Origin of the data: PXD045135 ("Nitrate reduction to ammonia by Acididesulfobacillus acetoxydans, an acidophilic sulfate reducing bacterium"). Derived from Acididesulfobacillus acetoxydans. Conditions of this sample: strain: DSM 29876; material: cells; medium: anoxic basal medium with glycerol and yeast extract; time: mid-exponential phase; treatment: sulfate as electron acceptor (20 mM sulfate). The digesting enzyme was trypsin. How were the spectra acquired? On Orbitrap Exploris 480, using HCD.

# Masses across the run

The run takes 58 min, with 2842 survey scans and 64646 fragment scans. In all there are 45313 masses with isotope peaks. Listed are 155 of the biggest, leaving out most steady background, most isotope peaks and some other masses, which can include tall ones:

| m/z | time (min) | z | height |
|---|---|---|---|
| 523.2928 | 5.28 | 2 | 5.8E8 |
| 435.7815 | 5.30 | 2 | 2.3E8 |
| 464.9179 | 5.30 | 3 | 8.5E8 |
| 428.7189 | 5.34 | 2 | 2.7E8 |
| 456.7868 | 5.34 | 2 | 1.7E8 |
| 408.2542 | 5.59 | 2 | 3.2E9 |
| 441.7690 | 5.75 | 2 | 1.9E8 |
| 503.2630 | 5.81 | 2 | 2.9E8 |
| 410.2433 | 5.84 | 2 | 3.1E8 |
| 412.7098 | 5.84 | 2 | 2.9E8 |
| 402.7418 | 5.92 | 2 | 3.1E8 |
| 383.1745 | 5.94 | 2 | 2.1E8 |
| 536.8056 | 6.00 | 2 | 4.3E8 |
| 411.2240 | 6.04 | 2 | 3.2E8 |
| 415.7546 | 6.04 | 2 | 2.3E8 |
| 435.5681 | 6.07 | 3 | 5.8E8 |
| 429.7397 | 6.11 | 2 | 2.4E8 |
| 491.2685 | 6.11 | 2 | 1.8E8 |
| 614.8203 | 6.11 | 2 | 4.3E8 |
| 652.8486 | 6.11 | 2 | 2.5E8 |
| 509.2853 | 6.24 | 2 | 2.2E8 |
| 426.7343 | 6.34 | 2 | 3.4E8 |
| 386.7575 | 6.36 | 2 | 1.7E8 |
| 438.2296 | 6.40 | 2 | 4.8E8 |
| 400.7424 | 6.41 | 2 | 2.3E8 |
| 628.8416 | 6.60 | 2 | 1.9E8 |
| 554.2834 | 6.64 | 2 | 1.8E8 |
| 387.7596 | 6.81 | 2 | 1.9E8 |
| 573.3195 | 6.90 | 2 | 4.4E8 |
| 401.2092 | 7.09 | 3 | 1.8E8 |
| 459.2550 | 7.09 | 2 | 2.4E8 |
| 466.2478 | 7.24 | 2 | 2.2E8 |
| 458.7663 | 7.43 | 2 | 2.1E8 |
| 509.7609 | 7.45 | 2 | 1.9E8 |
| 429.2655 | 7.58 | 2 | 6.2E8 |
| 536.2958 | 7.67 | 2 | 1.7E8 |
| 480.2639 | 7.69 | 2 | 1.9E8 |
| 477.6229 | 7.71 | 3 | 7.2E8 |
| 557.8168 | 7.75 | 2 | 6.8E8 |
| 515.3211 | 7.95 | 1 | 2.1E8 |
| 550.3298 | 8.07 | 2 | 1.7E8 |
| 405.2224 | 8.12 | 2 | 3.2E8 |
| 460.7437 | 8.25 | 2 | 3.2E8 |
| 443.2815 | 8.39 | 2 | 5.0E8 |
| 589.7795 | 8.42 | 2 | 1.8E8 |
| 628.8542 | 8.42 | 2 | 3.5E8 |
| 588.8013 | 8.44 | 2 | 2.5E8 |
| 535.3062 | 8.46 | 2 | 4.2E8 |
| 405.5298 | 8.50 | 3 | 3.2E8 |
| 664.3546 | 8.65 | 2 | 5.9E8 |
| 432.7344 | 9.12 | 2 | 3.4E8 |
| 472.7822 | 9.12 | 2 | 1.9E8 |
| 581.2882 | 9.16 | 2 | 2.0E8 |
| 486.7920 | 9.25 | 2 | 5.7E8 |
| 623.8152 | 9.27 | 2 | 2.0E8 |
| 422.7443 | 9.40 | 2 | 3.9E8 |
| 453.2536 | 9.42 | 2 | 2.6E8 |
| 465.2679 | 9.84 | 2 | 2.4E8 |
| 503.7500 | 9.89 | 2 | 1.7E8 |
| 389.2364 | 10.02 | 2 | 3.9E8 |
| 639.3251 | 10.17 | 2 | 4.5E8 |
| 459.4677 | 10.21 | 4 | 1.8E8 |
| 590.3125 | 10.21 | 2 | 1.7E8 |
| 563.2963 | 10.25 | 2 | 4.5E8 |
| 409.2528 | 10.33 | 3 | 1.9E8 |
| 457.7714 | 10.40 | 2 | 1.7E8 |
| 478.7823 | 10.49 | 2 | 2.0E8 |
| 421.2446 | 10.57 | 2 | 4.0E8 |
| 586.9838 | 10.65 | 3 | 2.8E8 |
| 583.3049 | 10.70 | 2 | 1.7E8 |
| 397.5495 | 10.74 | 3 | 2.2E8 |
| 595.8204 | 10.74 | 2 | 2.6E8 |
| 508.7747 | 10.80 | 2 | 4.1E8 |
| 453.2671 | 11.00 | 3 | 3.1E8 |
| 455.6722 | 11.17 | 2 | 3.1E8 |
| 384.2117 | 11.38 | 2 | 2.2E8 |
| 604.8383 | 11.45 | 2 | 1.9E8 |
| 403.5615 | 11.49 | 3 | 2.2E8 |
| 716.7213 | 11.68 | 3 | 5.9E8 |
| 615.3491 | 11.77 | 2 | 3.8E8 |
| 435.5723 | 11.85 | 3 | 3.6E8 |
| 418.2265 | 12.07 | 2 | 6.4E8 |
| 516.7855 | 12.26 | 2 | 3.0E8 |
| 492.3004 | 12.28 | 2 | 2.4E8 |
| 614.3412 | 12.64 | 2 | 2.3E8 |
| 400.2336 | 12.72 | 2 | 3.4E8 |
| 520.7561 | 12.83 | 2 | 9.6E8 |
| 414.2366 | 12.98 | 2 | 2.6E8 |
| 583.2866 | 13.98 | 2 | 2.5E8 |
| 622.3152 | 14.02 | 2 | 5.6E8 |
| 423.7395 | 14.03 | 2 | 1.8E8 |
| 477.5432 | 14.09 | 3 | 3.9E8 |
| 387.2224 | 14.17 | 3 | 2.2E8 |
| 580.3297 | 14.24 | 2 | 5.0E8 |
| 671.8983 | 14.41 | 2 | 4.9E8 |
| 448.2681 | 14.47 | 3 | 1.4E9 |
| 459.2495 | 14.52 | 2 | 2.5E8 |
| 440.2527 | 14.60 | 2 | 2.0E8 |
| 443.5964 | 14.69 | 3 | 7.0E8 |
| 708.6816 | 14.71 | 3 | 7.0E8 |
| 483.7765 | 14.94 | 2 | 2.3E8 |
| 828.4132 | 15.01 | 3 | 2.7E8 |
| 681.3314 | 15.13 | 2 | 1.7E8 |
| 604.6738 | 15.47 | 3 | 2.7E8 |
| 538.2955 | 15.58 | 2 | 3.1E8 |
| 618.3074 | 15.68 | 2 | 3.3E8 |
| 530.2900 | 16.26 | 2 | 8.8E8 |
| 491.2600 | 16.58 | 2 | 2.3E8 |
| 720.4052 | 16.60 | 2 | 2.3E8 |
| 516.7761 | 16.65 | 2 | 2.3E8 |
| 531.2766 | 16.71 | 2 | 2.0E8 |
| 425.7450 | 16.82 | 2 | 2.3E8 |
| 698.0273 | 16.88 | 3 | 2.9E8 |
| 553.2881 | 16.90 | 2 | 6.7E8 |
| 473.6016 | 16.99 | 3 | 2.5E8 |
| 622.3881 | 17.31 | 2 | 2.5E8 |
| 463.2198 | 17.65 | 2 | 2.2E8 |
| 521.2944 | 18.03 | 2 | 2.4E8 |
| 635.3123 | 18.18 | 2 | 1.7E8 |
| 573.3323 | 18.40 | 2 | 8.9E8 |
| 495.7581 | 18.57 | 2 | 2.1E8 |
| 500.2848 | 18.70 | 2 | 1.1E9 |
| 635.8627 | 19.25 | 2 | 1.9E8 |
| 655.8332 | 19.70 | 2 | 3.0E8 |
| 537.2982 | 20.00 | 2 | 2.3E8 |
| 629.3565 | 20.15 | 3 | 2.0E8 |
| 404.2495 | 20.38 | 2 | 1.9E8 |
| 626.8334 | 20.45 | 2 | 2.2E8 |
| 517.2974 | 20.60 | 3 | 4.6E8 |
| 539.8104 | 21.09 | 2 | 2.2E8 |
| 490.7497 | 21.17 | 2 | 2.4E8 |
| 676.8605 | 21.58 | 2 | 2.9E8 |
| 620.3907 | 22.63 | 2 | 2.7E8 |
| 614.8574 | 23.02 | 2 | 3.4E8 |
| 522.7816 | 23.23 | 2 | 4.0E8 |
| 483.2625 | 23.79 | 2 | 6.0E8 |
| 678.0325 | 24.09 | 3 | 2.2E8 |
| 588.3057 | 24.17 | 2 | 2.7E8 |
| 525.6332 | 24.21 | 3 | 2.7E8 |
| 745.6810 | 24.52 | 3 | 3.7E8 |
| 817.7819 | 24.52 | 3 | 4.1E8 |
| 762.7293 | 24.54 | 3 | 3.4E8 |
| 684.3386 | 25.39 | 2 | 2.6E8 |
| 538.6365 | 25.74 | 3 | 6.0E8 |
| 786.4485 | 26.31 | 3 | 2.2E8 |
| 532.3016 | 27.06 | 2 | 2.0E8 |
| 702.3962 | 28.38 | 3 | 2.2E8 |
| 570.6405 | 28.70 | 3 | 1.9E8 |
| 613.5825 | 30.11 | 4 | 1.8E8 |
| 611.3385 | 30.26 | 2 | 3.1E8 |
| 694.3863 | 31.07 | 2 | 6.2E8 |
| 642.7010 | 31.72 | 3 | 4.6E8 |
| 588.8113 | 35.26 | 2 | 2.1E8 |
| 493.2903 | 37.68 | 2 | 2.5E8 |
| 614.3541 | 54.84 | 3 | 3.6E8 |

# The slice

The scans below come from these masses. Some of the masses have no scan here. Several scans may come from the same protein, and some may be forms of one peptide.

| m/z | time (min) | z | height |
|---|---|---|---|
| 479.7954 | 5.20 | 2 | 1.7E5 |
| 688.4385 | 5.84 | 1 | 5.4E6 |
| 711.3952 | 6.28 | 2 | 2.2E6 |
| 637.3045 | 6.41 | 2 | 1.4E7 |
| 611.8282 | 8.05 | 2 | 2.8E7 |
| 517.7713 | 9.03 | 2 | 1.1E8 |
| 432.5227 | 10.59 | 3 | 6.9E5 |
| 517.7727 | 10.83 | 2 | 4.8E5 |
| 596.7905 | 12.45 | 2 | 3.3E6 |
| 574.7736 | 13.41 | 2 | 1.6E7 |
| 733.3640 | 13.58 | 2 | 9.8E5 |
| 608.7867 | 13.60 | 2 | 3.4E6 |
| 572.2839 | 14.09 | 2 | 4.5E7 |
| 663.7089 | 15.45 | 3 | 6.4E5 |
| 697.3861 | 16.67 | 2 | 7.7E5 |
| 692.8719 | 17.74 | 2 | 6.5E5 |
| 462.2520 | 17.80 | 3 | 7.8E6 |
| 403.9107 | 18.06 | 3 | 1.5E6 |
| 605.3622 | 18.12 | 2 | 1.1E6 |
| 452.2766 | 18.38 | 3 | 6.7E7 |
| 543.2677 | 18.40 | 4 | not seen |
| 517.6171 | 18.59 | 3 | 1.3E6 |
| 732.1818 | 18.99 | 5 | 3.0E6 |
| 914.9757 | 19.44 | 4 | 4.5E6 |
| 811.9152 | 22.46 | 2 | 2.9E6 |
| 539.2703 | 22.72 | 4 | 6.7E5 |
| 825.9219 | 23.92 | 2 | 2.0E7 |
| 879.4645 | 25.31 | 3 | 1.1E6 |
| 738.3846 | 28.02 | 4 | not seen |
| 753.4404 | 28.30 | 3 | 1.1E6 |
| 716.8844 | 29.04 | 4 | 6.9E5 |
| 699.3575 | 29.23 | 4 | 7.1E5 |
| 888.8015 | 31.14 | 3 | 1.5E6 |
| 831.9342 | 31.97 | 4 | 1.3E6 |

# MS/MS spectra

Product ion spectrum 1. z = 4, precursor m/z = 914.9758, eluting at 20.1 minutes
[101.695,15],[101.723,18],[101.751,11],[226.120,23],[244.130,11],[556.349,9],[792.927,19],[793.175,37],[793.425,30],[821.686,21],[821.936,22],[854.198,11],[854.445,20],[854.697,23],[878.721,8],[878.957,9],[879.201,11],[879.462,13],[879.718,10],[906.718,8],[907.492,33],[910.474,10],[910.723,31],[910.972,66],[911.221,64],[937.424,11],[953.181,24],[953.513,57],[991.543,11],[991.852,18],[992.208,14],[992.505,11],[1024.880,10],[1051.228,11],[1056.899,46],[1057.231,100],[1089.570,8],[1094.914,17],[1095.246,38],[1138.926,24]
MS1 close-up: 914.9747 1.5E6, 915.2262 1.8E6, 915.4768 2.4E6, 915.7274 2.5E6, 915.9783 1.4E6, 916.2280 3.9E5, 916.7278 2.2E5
Likeliest peptide: GSVMNPVDHPHGGGEGRNPIGRNPVTPWGKPALGAK
How sure: 60%
Source protein: Large ribosomal subunit protein uL2 (rplB, A0A8S0WLR4), if the peptide is right
Peak annotations:
226.120	b3-H2O
244.130	b3
556.349	y6
854.198	y33++++
854.445	y33++++ 13C
854.697	y33++++ 13C2
907.492	y27+++
910.474	prec-H2O++++
910.723	prec-NH3++++
910.972	prec-NH3++++ 13C
911.221	prec-NH3++++ 13C2
937.424	b9
953.181	y28+++
953.513	y28+++ 13C
1056.899	y31+++
1057.231	y31+++ 13C
1094.914	y32+++
1095.246	y32+++ 13C

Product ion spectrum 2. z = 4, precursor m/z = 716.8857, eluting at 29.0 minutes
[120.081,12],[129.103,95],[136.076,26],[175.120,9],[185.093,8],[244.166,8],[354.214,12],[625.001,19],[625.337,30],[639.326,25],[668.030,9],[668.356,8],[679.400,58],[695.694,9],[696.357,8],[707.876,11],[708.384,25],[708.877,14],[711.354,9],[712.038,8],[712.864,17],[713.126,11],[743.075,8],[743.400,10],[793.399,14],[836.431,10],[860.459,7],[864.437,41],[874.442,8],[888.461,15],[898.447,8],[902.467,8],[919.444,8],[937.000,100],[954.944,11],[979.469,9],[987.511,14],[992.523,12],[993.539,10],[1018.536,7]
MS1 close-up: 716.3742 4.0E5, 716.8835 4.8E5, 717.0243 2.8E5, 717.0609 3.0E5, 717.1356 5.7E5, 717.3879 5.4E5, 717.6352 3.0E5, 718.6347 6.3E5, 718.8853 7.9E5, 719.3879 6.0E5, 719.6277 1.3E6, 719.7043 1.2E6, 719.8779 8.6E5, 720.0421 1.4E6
Likeliest peptide: ARGPEGAPGAKPGDFAALVAEREELLSR
How sure: 60%
Source protein: Uncharacterized protein (DEACI_2059, A0A8S0WA63), if the peptide is right
Peak annotations:
120.081	immonium F
175.120	y1
354.214	internal PGAK
625.001	y17+++
625.337	y17+++ 13C
639.326	b7
793.399	b9
864.437	b10
937.000	y17++
992.523	b11

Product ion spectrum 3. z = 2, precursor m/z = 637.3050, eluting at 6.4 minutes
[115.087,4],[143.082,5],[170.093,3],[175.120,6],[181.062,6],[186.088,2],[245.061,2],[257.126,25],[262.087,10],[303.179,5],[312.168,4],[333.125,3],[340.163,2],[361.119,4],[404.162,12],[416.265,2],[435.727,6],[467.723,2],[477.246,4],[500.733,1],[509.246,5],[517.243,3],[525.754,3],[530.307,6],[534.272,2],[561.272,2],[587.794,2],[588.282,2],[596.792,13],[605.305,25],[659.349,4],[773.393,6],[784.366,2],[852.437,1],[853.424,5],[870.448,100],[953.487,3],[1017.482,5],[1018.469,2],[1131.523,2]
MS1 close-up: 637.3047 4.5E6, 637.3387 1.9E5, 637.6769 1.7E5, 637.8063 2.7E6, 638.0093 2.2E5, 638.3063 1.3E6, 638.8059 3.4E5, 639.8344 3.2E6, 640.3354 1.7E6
Likeliest peptide: AANM[Oxidation]PNENIQR
How sure: 99%
Source protein: Probable transcriptional regulatory protein DEACI_2344 (DEACI_2344, A0A8S0XXE8)
Peak annotations:
115.087	a2
143.082	b2
175.120	y1
186.088	internal AN
257.126	b3
262.087	internal NM[Oxidation]
303.179	y2
333.125	internal ANM[Oxidation]
340.163	b4-CH4SO
404.162	b4
416.265	y3
435.727	y7++
477.246	y8-CH4SO++
500.733	y8-NH3++
509.246	y8++
530.307	y4
605.305	prec-CH4SO++
659.349	y5
773.393	y6
852.437	y7-H2O
853.424	y7-NH3
870.448	y7
953.487	y8-CH4SO
1017.482	y8
1131.523	y9

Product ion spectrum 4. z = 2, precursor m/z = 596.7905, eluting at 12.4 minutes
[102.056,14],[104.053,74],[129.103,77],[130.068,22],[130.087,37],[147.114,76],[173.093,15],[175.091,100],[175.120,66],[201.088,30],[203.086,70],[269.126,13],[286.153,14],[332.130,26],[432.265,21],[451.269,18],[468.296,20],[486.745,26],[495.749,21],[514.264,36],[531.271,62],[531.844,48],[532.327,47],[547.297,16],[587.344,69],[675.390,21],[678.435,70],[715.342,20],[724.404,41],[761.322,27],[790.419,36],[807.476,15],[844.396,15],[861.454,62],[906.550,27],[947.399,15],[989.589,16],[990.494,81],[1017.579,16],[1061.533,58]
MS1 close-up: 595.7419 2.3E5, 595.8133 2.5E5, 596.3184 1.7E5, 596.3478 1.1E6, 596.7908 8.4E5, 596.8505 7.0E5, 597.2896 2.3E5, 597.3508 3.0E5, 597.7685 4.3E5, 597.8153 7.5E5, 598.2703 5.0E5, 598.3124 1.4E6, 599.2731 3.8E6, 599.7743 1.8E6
Likeliest peptide: MAEADKDWVK
How sure: 99%
Source protein: Arsenite methyltransferase (DEACI_2790, A0A8S0Y0Q8)
Peak annotations:
102.056	immonium E
104.053	immonium M
129.103	y1-H2O
130.087	y1-NH3
147.114	y1
173.093	internal AE-CO
175.091	a2
201.088	internal AE
203.086	b2
332.130	b3
432.265	y3
486.745	y8-H2O++
495.749	y8++
531.271	y9++
547.297	y4
675.390	y5
761.322	b7
790.419	y6
861.454	y7
947.399	b8
990.494	y8
1061.533	y9
Probably mixed in: ERVEPLPPVR [z=2] - y1 175.120, b2 286.153, y4 468.296, b4 514.264, y6 678.435, b6 724.404, y7 807.476, y8 906.550, b9 1017.579

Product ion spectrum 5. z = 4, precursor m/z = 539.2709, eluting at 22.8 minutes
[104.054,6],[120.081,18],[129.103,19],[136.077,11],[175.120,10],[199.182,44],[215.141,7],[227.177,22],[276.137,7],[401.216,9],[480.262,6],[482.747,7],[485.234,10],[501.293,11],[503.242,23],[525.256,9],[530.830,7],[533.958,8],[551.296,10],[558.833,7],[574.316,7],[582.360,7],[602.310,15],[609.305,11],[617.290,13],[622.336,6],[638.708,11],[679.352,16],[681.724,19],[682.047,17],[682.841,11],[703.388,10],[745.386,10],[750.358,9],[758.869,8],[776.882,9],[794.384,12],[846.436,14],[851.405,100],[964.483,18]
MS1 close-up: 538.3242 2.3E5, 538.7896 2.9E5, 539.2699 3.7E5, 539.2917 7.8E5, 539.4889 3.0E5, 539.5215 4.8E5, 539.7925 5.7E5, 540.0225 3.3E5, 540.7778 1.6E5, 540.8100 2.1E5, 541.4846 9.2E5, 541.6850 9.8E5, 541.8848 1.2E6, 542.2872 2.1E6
Likeliest peptide: RQMSVSTFEEITKSEPER
How sure: 99%
Source protein: Large ribosomal subunit protein uL2 (rplB, A0A8S0WLR4)
Peak annotations:
104.054	immonium M
120.081	immonium F
175.120	y1
401.216	y3
480.262	y8++
485.234	b4-H2O
503.242	b4
574.316	a5
602.310	b5
609.305	y10++
617.290	y5
682.841	y11++
745.386	y6
776.882	y13++
846.436	y7

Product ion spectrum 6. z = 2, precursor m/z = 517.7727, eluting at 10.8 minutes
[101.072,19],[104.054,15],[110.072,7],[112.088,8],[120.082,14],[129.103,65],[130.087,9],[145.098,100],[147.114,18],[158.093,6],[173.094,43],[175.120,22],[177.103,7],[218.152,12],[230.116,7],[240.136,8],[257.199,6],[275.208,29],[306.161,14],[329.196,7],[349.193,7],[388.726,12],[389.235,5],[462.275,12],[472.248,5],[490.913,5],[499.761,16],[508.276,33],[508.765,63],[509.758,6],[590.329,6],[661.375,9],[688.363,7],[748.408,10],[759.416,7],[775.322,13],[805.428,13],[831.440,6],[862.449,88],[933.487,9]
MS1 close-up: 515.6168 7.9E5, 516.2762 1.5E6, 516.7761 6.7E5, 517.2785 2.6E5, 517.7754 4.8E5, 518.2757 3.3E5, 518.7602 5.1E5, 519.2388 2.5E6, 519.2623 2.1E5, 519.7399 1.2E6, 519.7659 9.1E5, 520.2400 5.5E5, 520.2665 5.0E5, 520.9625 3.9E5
Likeliest peptide: TAGGSAQLMAK
How sure: 99%
Source protein: Large ribosomal subunit protein uL2 (rplB, A0A8S0WLR4)
Peak annotations:
101.072	immonium Q
104.054	immonium M
129.103	y1-H2O
130.087	y1-NH3
145.098	a2
147.114	y1
173.094	b2
218.152	y2
230.116	b3
349.193	y3
462.275	y4
508.765	prec-H2O++
590.329	y5
661.375	y6
748.408	y7
805.428	y8
862.449	y9
933.487	y10

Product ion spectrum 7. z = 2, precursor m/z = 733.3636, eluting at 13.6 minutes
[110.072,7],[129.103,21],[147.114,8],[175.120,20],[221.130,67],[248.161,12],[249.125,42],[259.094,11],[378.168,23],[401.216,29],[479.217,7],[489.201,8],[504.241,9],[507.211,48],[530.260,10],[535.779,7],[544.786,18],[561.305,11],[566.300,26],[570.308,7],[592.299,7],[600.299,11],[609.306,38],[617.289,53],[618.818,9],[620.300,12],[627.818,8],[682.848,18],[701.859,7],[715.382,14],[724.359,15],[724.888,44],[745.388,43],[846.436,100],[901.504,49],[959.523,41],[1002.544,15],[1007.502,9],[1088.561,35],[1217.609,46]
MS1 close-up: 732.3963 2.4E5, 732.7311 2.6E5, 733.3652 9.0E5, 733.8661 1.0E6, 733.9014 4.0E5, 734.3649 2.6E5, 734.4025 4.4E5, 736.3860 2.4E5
Compared with scan 5, the neutral mass is about 688.34 Da lighter. Shared peaks include scan 5's y1, y3, y5, y6, y7, y10++ and y11++.
Likeliest peptide: TFEEITKSEPER
How sure: 99%
Source protein: Large ribosomal subunit protein uL2 (rplB, A0A8S0WLR4)
Peak annotations:
175.120	y1
221.130	a2
249.125	b2
259.094	internal EE
378.168	b3
401.216	y3
479.217	a4
489.201	b4-H2O
507.211	b4
530.260	y4
535.779	y9-H2O++
544.786	y9++
592.299	a5
600.299	y10-H2O++
609.306	y10++
617.289	y5
620.300	b5
682.848	y11++
724.359	prec-H2O++
745.388	y6
846.436	y7
959.523	y8
1088.561	y9
1217.609	y10

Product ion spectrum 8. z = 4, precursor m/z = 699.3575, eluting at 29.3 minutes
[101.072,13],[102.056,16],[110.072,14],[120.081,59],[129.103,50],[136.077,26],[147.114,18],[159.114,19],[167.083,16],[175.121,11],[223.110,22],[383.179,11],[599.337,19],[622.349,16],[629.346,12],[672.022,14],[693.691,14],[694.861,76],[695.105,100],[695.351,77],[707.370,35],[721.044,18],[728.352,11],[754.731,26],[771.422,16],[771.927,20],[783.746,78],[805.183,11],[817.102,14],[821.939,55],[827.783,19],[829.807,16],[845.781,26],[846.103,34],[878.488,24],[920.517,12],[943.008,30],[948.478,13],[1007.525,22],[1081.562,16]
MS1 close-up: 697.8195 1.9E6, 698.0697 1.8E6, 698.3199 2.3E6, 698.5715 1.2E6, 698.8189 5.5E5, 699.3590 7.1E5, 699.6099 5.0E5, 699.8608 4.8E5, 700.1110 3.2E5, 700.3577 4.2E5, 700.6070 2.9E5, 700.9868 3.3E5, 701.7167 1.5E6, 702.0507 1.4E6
Likeliest peptide: QMSVSTFEEITKSEPERSLTEPLR
How sure: 99%
Source protein: Large ribosomal subunit protein uL2 (rplB, A0A8S0WLR4)
Peak annotations:
101.072	a1
102.056	immonium E
120.081	immonium F
175.121	y1
599.337	y10++
672.022	y17+++
694.861	prec-H2O++++
695.105	prec-NH3++++
695.351	prec-NH3++++ 13C
707.370	y12++
721.044	y18+++
754.731	y19+++
771.422	y13++
771.927	y13++ 13C
783.746	y20+++
821.939	y14++
845.781	y22+++
878.488	y15++
943.008	y16++
1007.525	y17++

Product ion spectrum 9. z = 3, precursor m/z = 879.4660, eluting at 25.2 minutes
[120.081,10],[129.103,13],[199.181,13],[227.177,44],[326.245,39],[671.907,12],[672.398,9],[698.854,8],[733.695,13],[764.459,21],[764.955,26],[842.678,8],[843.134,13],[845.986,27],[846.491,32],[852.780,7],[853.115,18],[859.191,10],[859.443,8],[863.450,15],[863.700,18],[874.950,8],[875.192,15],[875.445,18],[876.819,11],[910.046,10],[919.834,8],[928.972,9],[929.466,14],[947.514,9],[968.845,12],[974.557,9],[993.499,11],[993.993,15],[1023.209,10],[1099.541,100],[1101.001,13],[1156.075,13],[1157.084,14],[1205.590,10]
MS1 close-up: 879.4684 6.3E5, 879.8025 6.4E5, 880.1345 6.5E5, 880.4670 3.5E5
Likeliest peptide: LLVLPDETPVYPGHGESTTIGRER
How sure: 90%
Source protein: Beta-lactamase domain protein (DEACI_2376, A0A8S0W8B6)
Peak annotations:
199.181	a2
227.177	b2
326.245	b3
698.854	y13++
859.443	b16++
928.972	y17++
929.466	y17++ 13C
993.499	y18++
993.993	y18++ 13C
1099.541	y20++
1156.075	y21++

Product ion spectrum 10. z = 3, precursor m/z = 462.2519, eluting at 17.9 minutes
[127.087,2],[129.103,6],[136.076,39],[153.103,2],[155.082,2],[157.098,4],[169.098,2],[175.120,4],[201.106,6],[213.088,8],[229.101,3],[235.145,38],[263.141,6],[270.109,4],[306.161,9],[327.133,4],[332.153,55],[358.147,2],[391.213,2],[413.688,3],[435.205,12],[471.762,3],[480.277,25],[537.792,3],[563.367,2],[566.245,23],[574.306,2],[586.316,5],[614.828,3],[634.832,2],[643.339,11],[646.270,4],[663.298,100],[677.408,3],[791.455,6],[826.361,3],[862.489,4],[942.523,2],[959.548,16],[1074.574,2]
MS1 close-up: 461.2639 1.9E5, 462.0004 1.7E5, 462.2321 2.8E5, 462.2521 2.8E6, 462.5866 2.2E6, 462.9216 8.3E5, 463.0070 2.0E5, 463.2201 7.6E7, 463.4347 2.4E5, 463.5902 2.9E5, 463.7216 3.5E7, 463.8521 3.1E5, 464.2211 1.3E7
Likeliest peptide: VGGPDPANNFRLK
How sure: 99%
Source protein: Probable transcriptional regulatory protein DEACI_2344 (DEACI_2344, A0A8S0XXE8)
Peak annotations:
129.103	a2
157.098	b2
270.109	internal GPD
327.133	internal GGPD
391.213	y10+++
471.762	y8-NH3++
480.277	y8++
537.792	y9++
563.367	y4
586.316	y10++
614.828	y11++
634.832	y12-NH3++
643.339	y12++
677.408	y5
791.455	y6
862.489	y7
942.523	y8-NH3
959.548	y8
1074.574	y9
Probably mixed in: VYPMEMR [z=2] - y1 175.120, b2 263.141, y2 306.161, y3 435.205, y4 566.245, y5 663.298, y6 826.361

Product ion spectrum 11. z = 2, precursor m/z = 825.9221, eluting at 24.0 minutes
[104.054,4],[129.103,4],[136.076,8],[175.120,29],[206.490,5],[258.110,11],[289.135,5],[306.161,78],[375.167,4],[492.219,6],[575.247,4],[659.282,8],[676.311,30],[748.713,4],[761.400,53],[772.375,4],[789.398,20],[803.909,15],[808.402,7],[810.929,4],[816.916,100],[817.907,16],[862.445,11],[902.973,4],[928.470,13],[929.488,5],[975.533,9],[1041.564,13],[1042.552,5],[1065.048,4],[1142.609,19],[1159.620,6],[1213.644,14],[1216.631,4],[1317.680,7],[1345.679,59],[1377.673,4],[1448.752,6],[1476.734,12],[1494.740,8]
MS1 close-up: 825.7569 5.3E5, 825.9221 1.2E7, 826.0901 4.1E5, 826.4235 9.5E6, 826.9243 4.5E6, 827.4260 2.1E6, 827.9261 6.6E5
Likeliest peptide: EGAYATLRLPSGEMR
How sure: 99%
Source protein: Large ribosomal subunit protein uL2 (rplB, A0A8S0WLR4)
Peak annotations:
104.054	immonium M
136.076	immonium Y
175.120	y1
258.110	b3
289.135	y2-NH3
306.161	y2
492.219	b5
575.247	b6-H2O
659.282	y6-NH3
676.311	y6
761.400	y14++
772.375	y7-NH3
789.398	y7
816.916	prec-H2O++
862.445	b8
928.470	y8-NH3
975.533	b9
1041.564	y9-NH3
1142.609	y10-NH3
1159.620	b11
1213.644	y11-NH3
1216.631	b12
1317.680	a13
1345.679	b13
1476.734	b14

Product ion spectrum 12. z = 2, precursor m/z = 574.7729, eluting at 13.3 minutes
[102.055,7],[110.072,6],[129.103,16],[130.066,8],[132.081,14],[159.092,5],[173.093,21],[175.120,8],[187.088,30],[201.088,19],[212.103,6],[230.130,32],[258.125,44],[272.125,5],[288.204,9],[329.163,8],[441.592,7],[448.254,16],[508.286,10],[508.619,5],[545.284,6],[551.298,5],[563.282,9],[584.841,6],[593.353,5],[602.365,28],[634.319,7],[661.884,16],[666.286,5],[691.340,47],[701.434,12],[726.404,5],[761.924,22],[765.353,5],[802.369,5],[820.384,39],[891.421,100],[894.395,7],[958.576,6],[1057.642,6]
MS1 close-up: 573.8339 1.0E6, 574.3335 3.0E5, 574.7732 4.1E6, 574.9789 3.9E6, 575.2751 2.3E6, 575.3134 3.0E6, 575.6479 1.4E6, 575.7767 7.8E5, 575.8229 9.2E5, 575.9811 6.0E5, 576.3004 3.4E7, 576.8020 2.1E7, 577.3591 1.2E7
Likeliest peptide: AWAEGADSVSR
How sure: 99%
Source protein: Aspartate-semialdehyde dehydrogenase (asd, A0A8S0WH87)
Peak annotations:
102.055	immonium E
159.092	immonium W
175.120	y1
230.130	a2
258.125	b2
329.163	b3
448.254	y4
563.282	y5
634.319	y6
691.340	y7
802.369	y8-H2O
820.384	y8
891.421	y9
Probably mixed in: AEAEHQVEKVGKELR [z=3] - b2 201.088, b3 272.125, y2 288.204, y5 602.365, b6 666.286, y6 701.434, b7 765.353, b8 894.395, y8 958.576, y9 1057.642

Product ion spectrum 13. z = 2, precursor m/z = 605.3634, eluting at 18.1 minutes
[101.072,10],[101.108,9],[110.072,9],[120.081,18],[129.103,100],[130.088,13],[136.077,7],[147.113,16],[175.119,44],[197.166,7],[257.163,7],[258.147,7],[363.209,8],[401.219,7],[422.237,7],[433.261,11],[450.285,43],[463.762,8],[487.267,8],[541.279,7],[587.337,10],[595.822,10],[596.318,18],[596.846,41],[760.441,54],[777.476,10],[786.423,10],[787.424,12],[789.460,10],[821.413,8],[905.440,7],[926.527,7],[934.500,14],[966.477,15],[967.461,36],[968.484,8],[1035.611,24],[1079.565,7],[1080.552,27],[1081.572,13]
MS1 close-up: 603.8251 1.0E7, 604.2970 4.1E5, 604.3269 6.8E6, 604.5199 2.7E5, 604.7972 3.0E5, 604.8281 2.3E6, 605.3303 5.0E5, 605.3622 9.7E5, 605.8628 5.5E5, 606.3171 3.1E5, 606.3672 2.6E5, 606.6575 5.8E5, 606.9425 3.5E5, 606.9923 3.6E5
Likeliest peptide: LYRVIDFKR
How sure: 85%
Source protein: Large ribosomal subunit protein uL2 (rplB, A0A8S0WLR4)
Peak annotations:
101.108	immonium K
120.081	immonium F
136.077	immonium Y
175.119	y1
433.261	b3
450.285	y3
596.846	prec-NH3++
760.441	b6
777.476	y6
1035.611	b8

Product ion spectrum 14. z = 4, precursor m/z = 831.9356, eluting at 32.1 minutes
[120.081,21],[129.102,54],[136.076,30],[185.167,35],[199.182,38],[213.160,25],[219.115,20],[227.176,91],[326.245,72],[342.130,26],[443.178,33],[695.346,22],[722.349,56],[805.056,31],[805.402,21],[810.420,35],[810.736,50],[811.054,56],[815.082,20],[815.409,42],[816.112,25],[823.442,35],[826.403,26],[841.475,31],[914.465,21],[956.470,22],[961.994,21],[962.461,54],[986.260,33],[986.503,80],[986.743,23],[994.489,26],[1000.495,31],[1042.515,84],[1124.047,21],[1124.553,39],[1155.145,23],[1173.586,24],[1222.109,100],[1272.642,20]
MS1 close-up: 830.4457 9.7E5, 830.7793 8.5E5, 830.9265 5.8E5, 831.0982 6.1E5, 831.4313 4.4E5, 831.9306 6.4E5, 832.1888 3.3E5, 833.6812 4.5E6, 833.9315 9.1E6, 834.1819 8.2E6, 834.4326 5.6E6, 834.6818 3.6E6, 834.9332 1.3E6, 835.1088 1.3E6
Likeliest peptide: LLVLPDETPVYPGHGESTTIGRERSENPFL selected as M+1
How sure: 90%
Source protein: Beta-lactamase domain protein (DEACI_2376, A0A8S0W8B6)
Peak annotations:
120.081	immonium F
136.076	immonium Y
185.167	internal LV-CO
199.182	a2
213.160	internal LV
227.176	b2
326.245	b3
342.130	internal PDE
443.178	internal PDET
695.346	y19+++
815.082	y22+++
815.409	y22+++ 13C
956.470	y17-H2O++
962.461	y26+++
1042.515	y19++
1124.047	y20++
1124.553	y20++ 13C
1173.586	y21++
1222.109	y22++
1272.642	y23++

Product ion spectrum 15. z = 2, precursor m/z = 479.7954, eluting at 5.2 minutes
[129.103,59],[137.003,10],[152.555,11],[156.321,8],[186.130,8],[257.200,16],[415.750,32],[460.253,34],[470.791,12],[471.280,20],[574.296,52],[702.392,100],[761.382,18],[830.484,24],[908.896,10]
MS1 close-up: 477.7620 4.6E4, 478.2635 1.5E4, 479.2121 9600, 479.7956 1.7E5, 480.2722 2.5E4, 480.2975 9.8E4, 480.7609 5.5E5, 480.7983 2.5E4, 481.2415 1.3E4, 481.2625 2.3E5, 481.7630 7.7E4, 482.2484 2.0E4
Likeliest peptide: KKKNPTSR
How sure: 99%
Source protein: Large ribosomal subunit protein uL2 (rplB, A0A8S0WLR4)
Peak annotations:
257.200	b2
415.750	y7++
460.253	y4
470.791	prec-H2O++
471.280	prec-NH3++
574.296	y5
702.392	y6
830.484	y7

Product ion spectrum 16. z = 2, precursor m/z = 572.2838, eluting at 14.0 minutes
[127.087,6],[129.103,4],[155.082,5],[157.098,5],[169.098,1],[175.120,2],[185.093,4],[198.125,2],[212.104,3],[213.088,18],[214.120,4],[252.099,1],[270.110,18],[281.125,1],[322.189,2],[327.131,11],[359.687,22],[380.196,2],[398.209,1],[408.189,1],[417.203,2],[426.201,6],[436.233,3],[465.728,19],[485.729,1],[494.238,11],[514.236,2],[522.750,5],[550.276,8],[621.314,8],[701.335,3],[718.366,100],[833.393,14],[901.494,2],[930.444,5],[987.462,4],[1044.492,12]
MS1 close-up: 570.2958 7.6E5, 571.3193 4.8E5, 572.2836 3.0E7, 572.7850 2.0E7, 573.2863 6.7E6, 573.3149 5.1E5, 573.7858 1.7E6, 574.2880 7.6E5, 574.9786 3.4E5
Compared with scan 10, this peptide measures about 241.18 Da lighter. Recurring here: scan 10's b2. Moved by the same mass: scan 10's y4 to 322.189 (y2 here), y5 to 436.233 (y3 here), y6 to 550.276 (y4 here), y7 to 621.314 (y5 here), y8 to 718.366 (y6 here).
Likeliest peptide: VGGPDPANNFR
How sure: 99%
Source protein: Probable transcriptional regulatory protein DEACI_2344 (DEACI_2344, A0A8S0XXE8)
Peak annotations:
127.087	internal GP-CO
129.103	a2
155.082	internal GP
157.098	b2
169.098	internal PA
175.120	y1
185.093	internal PD-CO
212.104	internal GGP
213.088	internal PD
214.120	b3
270.110	internal GPD
322.189	y2
327.131	internal GGPD
359.687	y6++
408.189	b5-H2O
417.203	y7++
426.201	b5
436.233	y3
465.728	y8++
485.729	y9-NH3++
494.238	y9++
514.236	y10-NH3++
522.750	y10++
550.276	y4
621.314	y5
701.335	y6-NH3
718.366	y6
833.393	y7
930.444	y8
987.462	y9
1044.492	y10

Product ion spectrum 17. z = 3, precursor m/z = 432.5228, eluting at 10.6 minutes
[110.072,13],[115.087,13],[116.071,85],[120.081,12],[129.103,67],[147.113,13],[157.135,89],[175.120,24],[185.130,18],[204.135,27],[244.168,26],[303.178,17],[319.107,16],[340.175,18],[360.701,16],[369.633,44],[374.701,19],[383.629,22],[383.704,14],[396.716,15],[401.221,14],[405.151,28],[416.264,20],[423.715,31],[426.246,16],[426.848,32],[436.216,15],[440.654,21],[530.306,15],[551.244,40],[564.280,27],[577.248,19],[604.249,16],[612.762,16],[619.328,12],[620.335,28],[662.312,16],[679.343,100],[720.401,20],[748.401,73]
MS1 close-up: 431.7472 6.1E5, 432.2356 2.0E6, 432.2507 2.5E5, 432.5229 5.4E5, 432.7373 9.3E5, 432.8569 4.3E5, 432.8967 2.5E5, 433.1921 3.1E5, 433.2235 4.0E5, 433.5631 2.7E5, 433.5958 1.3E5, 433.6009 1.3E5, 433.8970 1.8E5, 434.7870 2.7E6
Against scan 3, the neutral mass is about 21.95 Da heavier. Recurring here: that scan's y1, y2, y3 and y4.
Likeliest peptide: AANMPNENIQR + a calcium ion in place of two protons (+37.947 Da) (site open)
How sure: 75%
Source protein: Probable transcriptional regulatory protein DEACI_2344 (DEACI_2344, A0A8S0XXE8), if the peptide is right
Peak annotations:
115.087	a2
175.120	y1
303.178	y2
416.264	y3
426.848	prec-NH3+++
530.306	y4
577.248	y9++
604.249	y10-NH3++
612.762	y10++

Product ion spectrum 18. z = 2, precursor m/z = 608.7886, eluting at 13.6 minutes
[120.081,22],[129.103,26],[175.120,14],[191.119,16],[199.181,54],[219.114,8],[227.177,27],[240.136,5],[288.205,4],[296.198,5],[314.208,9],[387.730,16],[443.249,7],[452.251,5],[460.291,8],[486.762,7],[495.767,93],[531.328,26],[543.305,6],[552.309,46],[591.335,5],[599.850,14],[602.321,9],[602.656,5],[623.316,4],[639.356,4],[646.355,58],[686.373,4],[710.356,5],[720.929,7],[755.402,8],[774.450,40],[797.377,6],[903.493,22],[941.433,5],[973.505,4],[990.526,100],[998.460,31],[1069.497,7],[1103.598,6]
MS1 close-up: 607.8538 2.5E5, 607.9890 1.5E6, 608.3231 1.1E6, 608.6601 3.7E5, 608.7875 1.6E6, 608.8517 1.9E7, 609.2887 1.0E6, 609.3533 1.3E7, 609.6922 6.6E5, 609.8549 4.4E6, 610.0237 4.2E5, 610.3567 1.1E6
Likeliest peptide: FAGGSSSTEFAR
How sure: 95%
Source protein: Aspartate-semialdehyde dehydrogenase (asd, A0A8S0WH87)
Peak annotations:
120.081	immonium F
175.120	y1
191.119	a2
219.114	b2
623.316	y5
710.356	y6
797.377	y7
941.433	y9
998.460	y10
1069.497	y11

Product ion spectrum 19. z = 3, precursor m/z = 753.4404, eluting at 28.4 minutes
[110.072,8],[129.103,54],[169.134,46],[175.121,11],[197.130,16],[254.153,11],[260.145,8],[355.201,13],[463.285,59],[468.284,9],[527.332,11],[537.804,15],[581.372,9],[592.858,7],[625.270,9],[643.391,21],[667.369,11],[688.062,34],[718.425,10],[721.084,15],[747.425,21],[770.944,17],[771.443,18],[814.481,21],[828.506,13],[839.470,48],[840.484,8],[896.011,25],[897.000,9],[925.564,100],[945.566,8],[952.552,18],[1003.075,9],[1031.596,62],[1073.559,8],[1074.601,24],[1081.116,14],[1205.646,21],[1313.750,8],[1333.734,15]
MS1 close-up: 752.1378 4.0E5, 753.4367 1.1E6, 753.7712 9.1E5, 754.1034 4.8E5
Likeliest peptide: PVGTLLHNIEMKPGKGAQLVR
How sure: 99%
Source protein: Large ribosomal subunit protein uL2 (rplB, A0A8S0WLR4)
Peak annotations:
110.072	immonium H
169.134	a2
175.121	y1
197.130	b2
254.153	b3
260.145	internal MK
355.201	b4
463.285	y9++
468.284	b5
527.332	y10++
537.804	b10++
581.372	b6
592.858	y11++
643.391	y6
667.369	b12++
688.062	y19+++
718.425	b7
721.084	y20+++
747.425	prec-H2O+++
770.944	y14++
771.443	y14++ 13C
828.506	y8
839.470	y15++
896.011	y16++
925.564	y9
945.566	b9
952.552	y17++
1003.075	y18++
1031.596	y19++
1074.601	b10
1081.116	y20++
1205.646	b11
1313.750	y12
1333.734	b12

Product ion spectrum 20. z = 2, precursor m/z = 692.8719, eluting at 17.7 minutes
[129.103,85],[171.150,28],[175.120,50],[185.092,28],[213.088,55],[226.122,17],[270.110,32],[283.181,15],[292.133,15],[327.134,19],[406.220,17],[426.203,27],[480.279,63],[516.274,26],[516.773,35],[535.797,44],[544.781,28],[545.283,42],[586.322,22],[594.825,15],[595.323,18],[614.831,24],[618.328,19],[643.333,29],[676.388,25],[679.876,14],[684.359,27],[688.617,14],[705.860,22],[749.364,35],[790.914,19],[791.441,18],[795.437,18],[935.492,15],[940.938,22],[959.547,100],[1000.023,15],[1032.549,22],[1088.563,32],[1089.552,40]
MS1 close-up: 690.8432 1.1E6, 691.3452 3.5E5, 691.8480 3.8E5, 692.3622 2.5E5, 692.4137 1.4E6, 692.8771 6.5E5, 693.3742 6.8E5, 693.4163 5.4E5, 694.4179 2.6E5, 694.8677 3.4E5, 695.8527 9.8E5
The same neutral mass as scan 10, in a different charge state and at about the same time. Recurring here: scan 10's y8, y8++, y10++, y11++ and y12++.
Likeliest peptide: VGGPDPANNFRLK
How sure: 90%
Source protein: Probable transcriptional regulatory protein DEACI_2344 (DEACI_2344, A0A8S0XXE8)
Peak annotations:
129.103	a2
270.110	internal GPD
327.134	internal GGPD
426.203	b5
480.279	y8++
586.322	y10++
614.831	y11++
643.333	y12++
684.359	prec-NH3++
959.547	y8

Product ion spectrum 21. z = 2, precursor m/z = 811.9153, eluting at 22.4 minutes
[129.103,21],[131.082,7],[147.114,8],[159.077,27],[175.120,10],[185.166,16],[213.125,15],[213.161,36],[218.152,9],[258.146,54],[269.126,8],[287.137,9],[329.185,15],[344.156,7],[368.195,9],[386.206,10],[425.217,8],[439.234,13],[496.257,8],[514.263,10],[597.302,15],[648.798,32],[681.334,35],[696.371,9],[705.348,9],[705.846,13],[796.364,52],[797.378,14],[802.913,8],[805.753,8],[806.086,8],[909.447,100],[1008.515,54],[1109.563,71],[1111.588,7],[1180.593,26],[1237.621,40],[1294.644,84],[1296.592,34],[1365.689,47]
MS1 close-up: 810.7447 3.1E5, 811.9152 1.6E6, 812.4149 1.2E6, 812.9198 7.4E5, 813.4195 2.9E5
Likeliest peptide: SAVAGGATVIDNSSAFR
How sure: 99%
Source protein: Aspartate-semialdehyde dehydrogenase (asd, A0A8S0WH87)
Peak annotations:
131.082	a2
159.077	b2
175.120	y1
185.166	internal VI-CO
213.161	internal VI
258.146	b3
287.137	internal GGAT
329.185	b4
368.195	b5-H2O
386.206	b5
425.217	b6-H2O
496.257	b7-H2O
514.263	b7
597.302	b8-H2O
681.334	y6
696.371	b9-H2O
796.364	y7
802.913	prec-H2O++
909.447	y8
1008.515	y9
1109.563	y10
1180.593	y11
1237.621	y12
1294.644	y13
1365.689	y14

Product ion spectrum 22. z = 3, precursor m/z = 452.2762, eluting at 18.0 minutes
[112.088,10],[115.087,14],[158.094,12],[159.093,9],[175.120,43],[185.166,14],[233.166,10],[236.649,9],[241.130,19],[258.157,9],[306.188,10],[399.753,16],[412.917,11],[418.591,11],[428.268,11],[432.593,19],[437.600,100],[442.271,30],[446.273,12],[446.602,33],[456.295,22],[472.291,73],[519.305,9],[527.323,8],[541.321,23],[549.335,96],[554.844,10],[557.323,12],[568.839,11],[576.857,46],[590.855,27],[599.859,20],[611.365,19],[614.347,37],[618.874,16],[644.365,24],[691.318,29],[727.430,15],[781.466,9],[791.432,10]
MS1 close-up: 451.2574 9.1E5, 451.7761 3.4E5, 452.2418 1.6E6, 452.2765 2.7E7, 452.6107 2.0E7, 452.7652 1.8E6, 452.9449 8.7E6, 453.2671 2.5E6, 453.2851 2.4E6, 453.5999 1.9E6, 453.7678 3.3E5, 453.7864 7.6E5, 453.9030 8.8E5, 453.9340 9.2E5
Likeliest peptide: TRWLGIRPTVR
How sure: 99%
Source protein: Large ribosomal subunit protein uL2 (rplB, A0A8S0WLR4)
Peak annotations:
112.088	immonium R-NH3
158.094	y1-NH3
159.093	immonium W
175.120	y1
236.649	y4++
241.130	b2-NH3
258.157	b2
306.188	y5-NH3++
399.753	y7++
418.591	y10+++
442.271	b7++
446.273	prec-H2O+++
446.602	prec-NH3+++
456.295	y8++
472.291	y4
541.321	b9++
549.335	y9++
557.323	b4
590.855	b10++
611.365	y5-NH3
614.347	b5
618.874	y10-NH3++
727.430	b6
781.466	y7-NH3

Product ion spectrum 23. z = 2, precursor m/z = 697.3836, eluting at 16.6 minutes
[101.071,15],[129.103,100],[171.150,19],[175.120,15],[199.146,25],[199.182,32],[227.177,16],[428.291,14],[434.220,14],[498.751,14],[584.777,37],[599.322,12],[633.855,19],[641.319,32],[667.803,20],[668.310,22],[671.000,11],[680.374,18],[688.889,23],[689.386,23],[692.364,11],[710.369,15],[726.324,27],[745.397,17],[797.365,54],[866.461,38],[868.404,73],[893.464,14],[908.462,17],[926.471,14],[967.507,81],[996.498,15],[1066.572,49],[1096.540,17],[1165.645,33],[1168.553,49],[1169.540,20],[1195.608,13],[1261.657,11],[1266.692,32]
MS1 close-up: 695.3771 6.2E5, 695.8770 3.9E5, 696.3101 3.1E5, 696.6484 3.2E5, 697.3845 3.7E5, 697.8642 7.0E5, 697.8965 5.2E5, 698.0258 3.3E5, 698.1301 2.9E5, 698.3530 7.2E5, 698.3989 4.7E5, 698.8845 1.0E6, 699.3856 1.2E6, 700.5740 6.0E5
Likeliest peptide: VVVSTYQAVSGAGR
How sure: 90%
Source protein: Aspartate-semialdehyde dehydrogenase (asd, A0A8S0WH87)
Peak annotations:
101.071	immonium Q
171.150	a2
175.120	y1
199.146	b2
599.322	y7-H2O
745.397	y8
908.462	y9
1096.540	y11
1195.608	y12
Probably mixed in: KTVVTGVEMFRK [z=2] - b4 428.291, y5 710.369, y7 866.461, y8 967.507, y9 1066.572, y10 1165.645, y11 1266.692

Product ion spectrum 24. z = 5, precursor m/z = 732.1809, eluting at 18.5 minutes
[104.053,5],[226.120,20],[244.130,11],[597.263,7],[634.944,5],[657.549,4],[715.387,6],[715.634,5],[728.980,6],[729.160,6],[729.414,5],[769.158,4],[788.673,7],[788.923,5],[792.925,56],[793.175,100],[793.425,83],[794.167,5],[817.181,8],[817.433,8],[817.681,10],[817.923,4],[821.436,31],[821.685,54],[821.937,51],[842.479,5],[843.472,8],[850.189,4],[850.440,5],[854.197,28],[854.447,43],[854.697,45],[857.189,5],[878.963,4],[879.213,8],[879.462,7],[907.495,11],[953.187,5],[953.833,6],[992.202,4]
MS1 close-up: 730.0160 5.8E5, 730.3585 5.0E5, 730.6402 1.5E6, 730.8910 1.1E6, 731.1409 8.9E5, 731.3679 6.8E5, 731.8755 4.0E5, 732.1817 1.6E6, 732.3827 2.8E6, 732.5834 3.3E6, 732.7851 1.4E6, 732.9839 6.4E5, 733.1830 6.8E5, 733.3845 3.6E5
Likeliest peptide: GSVMNPVDHPHGGGEGRNPIGRNPVTPWGKPALGAK
How sure: 60%
Source protein: Large ribosomal subunit protein uL2 (rplB, A0A8S0WLR4), if the peptide is right
Peak annotations:
104.053	immonium M
226.120	b3-H2O
244.130	b3
729.414	y21+++
907.495	y27+++
953.187	y28+++

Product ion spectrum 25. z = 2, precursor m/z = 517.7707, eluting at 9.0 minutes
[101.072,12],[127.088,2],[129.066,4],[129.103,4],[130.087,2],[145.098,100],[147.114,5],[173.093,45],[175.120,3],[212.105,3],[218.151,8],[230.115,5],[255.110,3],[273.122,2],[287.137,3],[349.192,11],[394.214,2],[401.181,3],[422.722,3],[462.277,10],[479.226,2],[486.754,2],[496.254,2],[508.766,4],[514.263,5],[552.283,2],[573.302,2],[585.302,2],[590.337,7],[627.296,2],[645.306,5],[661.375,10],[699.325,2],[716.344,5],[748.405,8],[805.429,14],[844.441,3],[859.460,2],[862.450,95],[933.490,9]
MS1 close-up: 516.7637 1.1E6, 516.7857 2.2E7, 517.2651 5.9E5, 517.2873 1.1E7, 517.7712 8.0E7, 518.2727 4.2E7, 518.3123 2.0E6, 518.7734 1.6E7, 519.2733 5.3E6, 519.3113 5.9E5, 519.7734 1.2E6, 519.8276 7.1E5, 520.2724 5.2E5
Same precursor as scan 6, but 2 min earlier. Recurring here: that scan's y3, y4, y5, y6, y7, y8, y9 and y10.
Likeliest peptide: TAGGSAQLMAK
How sure: 99%
Source protein: Large ribosomal subunit protein uL2 (rplB, A0A8S0WLR4)
Peak annotations:
101.072	immonium Q
129.066	internal AG
129.103	y1-H2O
130.087	y1-NH3
145.098	a2
147.114	y1
173.093	b2
212.105	b3-H2O
218.151	y2
230.115	b3
273.122	internal AGGS
287.137	b4
349.192	y3
394.214	y8-H2O++
422.722	y9-H2O++
462.277	y4
508.766	prec-H2O++
590.337	y5
661.375	y6
748.405	y7
805.429	y8
844.441	y9-H2O
862.450	y9
933.490	y10

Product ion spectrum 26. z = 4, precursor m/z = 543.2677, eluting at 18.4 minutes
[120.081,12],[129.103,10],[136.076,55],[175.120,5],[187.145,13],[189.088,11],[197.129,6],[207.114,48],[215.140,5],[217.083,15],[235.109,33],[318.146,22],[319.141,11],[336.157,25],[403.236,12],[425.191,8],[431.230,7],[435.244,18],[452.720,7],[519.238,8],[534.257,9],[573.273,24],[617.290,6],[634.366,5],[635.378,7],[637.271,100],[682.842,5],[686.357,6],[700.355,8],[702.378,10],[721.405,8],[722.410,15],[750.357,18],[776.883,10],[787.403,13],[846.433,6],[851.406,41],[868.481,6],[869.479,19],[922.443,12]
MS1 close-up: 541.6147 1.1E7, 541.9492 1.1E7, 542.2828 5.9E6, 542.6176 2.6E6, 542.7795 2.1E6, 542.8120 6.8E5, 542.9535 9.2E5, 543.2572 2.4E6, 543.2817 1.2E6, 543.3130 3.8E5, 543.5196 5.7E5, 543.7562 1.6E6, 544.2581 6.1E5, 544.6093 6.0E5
Relative to scan 5, the neutral mass is about 15.99 Da heavier. The peaks in common include scan 5's y1, y5, y7, y11++ and y13++. Moved by the same mass: scan 5's b4 to 519.238.
Likeliest peptide: RQM[Oxidation]SVSTFEEITKSEPER
How sure: 90%
Source protein: Large ribosomal subunit protein uL2 (rplB, A0A8S0WLR4)
Peak annotations:
120.081	immonium F
175.120	y1
519.238	b4
617.290	y5
682.842	y11++
776.883	y13++
846.433	y7
Probably mixed in: YATLPDMM[Oxidation]K [z=2] - b2 235.109, b3 336.157, y3 425.191, y5 637.271, y6 750.357, y7 851.406, y8 922.443

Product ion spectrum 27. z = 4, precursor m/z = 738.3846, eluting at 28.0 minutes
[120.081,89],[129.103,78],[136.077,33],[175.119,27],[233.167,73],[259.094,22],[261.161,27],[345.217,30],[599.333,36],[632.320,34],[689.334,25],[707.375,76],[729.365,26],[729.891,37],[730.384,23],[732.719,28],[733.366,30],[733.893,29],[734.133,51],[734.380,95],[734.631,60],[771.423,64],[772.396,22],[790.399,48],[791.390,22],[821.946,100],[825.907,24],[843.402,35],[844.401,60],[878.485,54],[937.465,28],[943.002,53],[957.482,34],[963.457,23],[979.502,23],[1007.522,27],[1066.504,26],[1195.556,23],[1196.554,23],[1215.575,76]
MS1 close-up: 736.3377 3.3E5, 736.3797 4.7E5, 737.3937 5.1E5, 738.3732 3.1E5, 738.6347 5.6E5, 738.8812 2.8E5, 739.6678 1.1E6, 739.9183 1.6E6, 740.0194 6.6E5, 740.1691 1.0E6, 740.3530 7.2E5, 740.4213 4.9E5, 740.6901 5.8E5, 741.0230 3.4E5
Relative to scan 8, this peptide measures about 156.11 Da heavier. The peaks in common include scan 8's y1, y10++, y12++, y13++, y14++, y15++, y16++ and y17++.
Likeliest peptide: RQMSVSTFEEITKSEPERSLTEPLR
How sure: 90%
Source protein: Large ribosomal subunit protein uL2 (rplB, A0A8S0WLR4)
Peak annotations:
120.081	immonium F
175.119	y1
259.094	internal EE
599.333	y10++
689.334	b6
707.375	y12++
733.893	prec-H2O++++
734.133	prec-NH3++++
734.380	prec-NH3++++ 13C
734.631	prec-NH3++++ 13C2
771.423	y13++
772.396	b7-H2O
790.399	b7
821.946	y14++
878.485	y15++
937.465	b8
943.002	y16++
1007.522	y17++
1066.504	b9
1195.556	b10
1196.554	b10 13C

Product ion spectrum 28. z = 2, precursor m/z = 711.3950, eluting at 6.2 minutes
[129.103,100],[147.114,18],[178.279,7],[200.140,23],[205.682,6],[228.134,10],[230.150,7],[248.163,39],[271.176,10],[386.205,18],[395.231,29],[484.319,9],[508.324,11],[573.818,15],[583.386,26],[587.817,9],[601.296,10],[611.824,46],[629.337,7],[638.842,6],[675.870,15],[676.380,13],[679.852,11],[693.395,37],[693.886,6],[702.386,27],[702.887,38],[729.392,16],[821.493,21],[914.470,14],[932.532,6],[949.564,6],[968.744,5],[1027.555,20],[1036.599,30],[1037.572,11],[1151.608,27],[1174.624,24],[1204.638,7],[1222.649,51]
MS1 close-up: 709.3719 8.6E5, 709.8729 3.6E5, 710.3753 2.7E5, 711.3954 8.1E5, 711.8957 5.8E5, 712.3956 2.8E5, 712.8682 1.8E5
Likeliest peptide: AKADSQKGQIFTK
How sure: 99%
Source protein: Probable transcriptional regulatory protein DEACI_2344 (DEACI_2344, A0A8S0XXE8)
Peak annotations:
129.103	y1-H2O
147.114	y1
200.140	b2
230.150	y2-H2O
248.163	y2
271.176	b3
386.205	b4
395.231	y3
587.817	b11++
601.296	b6
611.824	y11++
629.337	b12-H2O++
675.870	y12++
693.395	y6
702.386	prec-H2O++
702.887	prec-NH3++
729.392	b7
821.493	y7
914.470	b9
932.532	y8-NH3
1027.555	b10
1151.608	y10
1174.624	b11
1204.638	y11-H2O
1222.649	y11

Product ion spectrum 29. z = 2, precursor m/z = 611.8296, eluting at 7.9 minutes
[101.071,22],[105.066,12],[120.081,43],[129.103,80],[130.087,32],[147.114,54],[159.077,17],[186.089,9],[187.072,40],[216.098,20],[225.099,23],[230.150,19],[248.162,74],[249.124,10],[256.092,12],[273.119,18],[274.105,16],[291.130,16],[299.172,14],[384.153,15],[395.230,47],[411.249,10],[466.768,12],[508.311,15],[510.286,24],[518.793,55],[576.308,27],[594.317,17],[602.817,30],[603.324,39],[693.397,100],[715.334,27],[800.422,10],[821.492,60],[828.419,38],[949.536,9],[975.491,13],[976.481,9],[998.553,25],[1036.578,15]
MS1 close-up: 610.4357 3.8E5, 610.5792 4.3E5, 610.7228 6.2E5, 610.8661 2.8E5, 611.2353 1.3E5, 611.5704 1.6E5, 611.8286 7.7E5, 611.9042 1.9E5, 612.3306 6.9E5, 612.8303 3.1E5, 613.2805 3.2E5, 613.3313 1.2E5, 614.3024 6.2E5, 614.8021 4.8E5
Compared with scan 28, the neutral mass is about 199.13 Da lighter. Shared peaks include scan 28's y1, y2, y3, y6 and y7. Shifted by that mass, divided by the ion's charge: scan 28's b4 to 187.072 (b2 here), b9 to 715.334 (b7 here), b10 to 828.419 (b8 here), b11 to 975.491 (b9 here), y12++ to 576.308 (y10++ here).
Likeliest peptide: ADSQKGQIFTK
How sure: 99%
Source protein: Probable transcriptional regulatory protein DEACI_2344 (DEACI_2344, A0A8S0XXE8)
Peak annotations:
101.071	immonium Q
120.081	immonium F
129.103	y1-H2O
130.087	y1-NH3
147.114	y1
159.077	a2
186.089	internal GQ
187.072	b2
216.098	internal SQ
230.150	y2-H2O
248.162	y2
249.124	internal FT
256.092	b3-H2O
274.105	b3
299.172	internal GQI
384.153	b4-H2O
395.230	y3
411.249	y7++
466.768	y8-NH3++
508.311	y4
510.286	y9-NH3++
518.793	y9++
576.308	y10++
602.817	prec-H2O++
603.324	prec-H2O++ 13C
693.397	y6
715.334	b7
821.492	y7
828.419	b8
975.491	b9
1036.578	y9

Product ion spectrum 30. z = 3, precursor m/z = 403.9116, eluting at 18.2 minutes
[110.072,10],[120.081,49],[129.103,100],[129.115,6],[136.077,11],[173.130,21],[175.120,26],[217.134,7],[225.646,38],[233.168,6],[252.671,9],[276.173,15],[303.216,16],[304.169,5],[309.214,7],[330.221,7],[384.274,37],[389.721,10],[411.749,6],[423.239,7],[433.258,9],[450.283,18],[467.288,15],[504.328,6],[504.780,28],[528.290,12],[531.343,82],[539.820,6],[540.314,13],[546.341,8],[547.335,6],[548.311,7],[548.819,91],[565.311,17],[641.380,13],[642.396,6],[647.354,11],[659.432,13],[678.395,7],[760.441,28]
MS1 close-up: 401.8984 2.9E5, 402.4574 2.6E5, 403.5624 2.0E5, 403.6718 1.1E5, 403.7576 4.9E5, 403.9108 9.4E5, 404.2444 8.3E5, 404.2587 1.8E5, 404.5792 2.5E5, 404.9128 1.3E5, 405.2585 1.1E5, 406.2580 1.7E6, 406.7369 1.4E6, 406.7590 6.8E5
Same neutral mass as scan 13, in a different charge state and at about the same time. Recurring here: that scan's b3, b6, y1 and y3.
Likeliest peptide: LYRVIDFKR
How sure: 99%
Source protein: Large ribosomal subunit protein uL2 (rplB, A0A8S0WLR4)
Peak annotations:
120.081	immonium F
129.115	immonium R
136.077	immonium Y
175.120	y1
217.134	b3++
225.646	y3++
276.173	internal FK
303.216	y2
433.258	b3
450.283	y3
467.288	y7++
539.820	y8-H2O++
548.819	y8++
565.311	y4
678.395	y5
760.441	b6

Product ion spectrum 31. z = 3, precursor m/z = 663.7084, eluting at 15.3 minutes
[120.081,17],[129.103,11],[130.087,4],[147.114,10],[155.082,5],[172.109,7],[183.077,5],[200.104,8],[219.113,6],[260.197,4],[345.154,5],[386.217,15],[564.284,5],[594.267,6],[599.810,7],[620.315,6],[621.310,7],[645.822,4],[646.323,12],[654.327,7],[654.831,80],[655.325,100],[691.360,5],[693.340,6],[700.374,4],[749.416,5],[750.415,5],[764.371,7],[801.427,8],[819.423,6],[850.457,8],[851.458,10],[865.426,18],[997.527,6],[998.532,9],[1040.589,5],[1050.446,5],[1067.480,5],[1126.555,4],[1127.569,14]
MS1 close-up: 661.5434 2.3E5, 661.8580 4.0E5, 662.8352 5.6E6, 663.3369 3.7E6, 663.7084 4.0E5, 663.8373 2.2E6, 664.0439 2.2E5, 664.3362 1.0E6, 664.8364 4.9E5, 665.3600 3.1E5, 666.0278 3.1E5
Likeliest peptide: NPIGRNPVTPW[Oxidation]GKPALGAK
How sure: 35%
Source protein: Large ribosomal subunit protein uL2 (rplB, A0A8S0WLR4), if the peptide is right
Peak annotations:
129.103	y1-H2O
130.087	y1-NH3
147.114	y1
749.416	b7
801.427	b15++
1040.589	y10

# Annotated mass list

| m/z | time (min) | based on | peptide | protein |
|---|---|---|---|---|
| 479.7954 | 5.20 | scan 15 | KKKNPTSR | rplB |
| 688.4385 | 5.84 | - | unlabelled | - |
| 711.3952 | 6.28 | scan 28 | AKADSQKGQIFTK | Probable transcriptional regulatory protein DEACI_2344 (A0A8S0XXE8) |
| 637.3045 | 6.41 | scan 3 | AANM[Oxidation]PNENIQR | Probable transcriptional regulatory protein DEACI_2344 (A0A8S0XXE8) |
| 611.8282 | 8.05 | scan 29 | ADSQKGQIFTK | Probable transcriptional regulatory protein DEACI_2344 (A0A8S0XXE8) |
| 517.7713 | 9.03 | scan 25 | TAGGSAQLMAK | rplB |
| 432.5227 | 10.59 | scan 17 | AANMPNENIQR and a calcium ion in place of two protons (+37.947 Da), position not fixed by the fragments (uncertain) | Probable transcriptional regulatory protein DEACI_2344 (A0A8S0XXE8), if the peptide is right |
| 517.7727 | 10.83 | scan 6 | TAGGSAQLMAK | rplB |
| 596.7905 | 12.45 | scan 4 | MAEADKDWVK | Arsenite methyltransferase (A0A8S0Y0Q8) |
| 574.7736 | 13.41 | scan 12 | AWAEGADSVSR | asd |
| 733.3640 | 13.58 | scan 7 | TFEEITKSEPER | rplB |
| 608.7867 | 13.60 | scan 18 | FAGGSSSTEFAR | asd |
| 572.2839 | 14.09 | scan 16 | VGGPDPANNFR | Probable transcriptional regulatory protein DEACI_2344 (A0A8S0XXE8) |
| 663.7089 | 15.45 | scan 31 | NPIGRNPVTPW[Oxidation]GKPALGAK (only a guess) | rplB, if the peptide is right |
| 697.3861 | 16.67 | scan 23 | VVVSTYQAVSGAGR | asd |
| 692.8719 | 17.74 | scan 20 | VGGPDPANNFRLK | Probable transcriptional regulatory protein DEACI_2344 (A0A8S0XXE8) |
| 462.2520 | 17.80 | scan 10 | VGGPDPANNFRLK | Probable transcriptional regulatory protein DEACI_2344 (A0A8S0XXE8) |
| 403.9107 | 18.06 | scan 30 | LYRVIDFKR | rplB |
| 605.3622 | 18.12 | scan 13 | LYRVIDFKR | rplB |
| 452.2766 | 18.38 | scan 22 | TRWLGIRPTVR | rplB |
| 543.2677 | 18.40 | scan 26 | RQM[Oxidation]SVSTFEEITKSEPER | rplB |
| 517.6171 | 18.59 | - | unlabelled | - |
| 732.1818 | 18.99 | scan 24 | GSVMNPVDHPHGGGEGRNPIGRNPVTPWGKPALGAK (uncertain) | rplB, if the peptide is right |
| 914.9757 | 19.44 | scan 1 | GSVMNPVDHPHGGGEGRNPIGRNPVTPWGKPALGAK (uncertain) | rplB, if the peptide is right |
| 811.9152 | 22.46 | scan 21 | SAVAGGATVIDNSSAFR | asd |
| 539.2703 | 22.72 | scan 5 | RQMSVSTFEEITKSEPER | rplB |
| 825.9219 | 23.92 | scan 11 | EGAYATLRLPSGEMR | rplB |
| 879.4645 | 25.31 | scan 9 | LLVLPDETPVYPGHGESTTIGRER | Beta-lactamase domain protein (A0A8S0W8B6) |
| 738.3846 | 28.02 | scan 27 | RQMSVSTFEEITKSEPERSLTEPLR | rplB |
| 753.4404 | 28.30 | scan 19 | PVGTLLHNIEMKPGKGAQLVR | rplB |
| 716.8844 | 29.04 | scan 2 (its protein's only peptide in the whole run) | ARGPEGAPGAKPGDFAALVAEREELLSR (uncertain) | Uncharacterized protein (A0A8S0WA63), if the peptide is right (rests on one peptide) |
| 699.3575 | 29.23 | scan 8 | QMSVSTFEEITKSEPERSLTEPLR | rplB |
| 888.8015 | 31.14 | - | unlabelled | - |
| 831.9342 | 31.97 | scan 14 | LLVLPDETPVYPGHGESTTIGRERSENPFL selected as M+1 | Beta-lactamase domain protein (A0A8S0W8B6) |

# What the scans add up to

- Scans 3, 10, 16, 20, 28 and 29: 5 peptides of Probable transcriptional regulatory protein DEACI_2344 (DEACI_2344, A0A8S0XXE8). These scans cover residues 15-27, 38-50 and 58-68 of its 250 residues. Scan 17 may belong here too.
- Scans 5, 6, 7, 8, 11, 13, 15, 19, 22, 25, 26, 27 and 30: 10 peptides of Large ribosomal subunit protein uL2 (rplB, A0A8S0WLR4). These scans cover residues 14-38, 61-69, 136-182, 211-221 and 260-267 of its 275 residues. Scans 1, 24 and 31 may belong here too.
- Scans 9 and 14: 2 peptides of Beta-lactamase domain protein (DEACI_2376, A0A8S0W8B6). These scans cover residues 175-204 of its 204 residues.
- Scans 12, 18, 21 and 23: 4 peptides of Aspartate-semialdehyde dehydrogenase (asd, A0A8S0WH87). These scans cover residues 69-97, 147-160 and 172-182 of its 330 residues.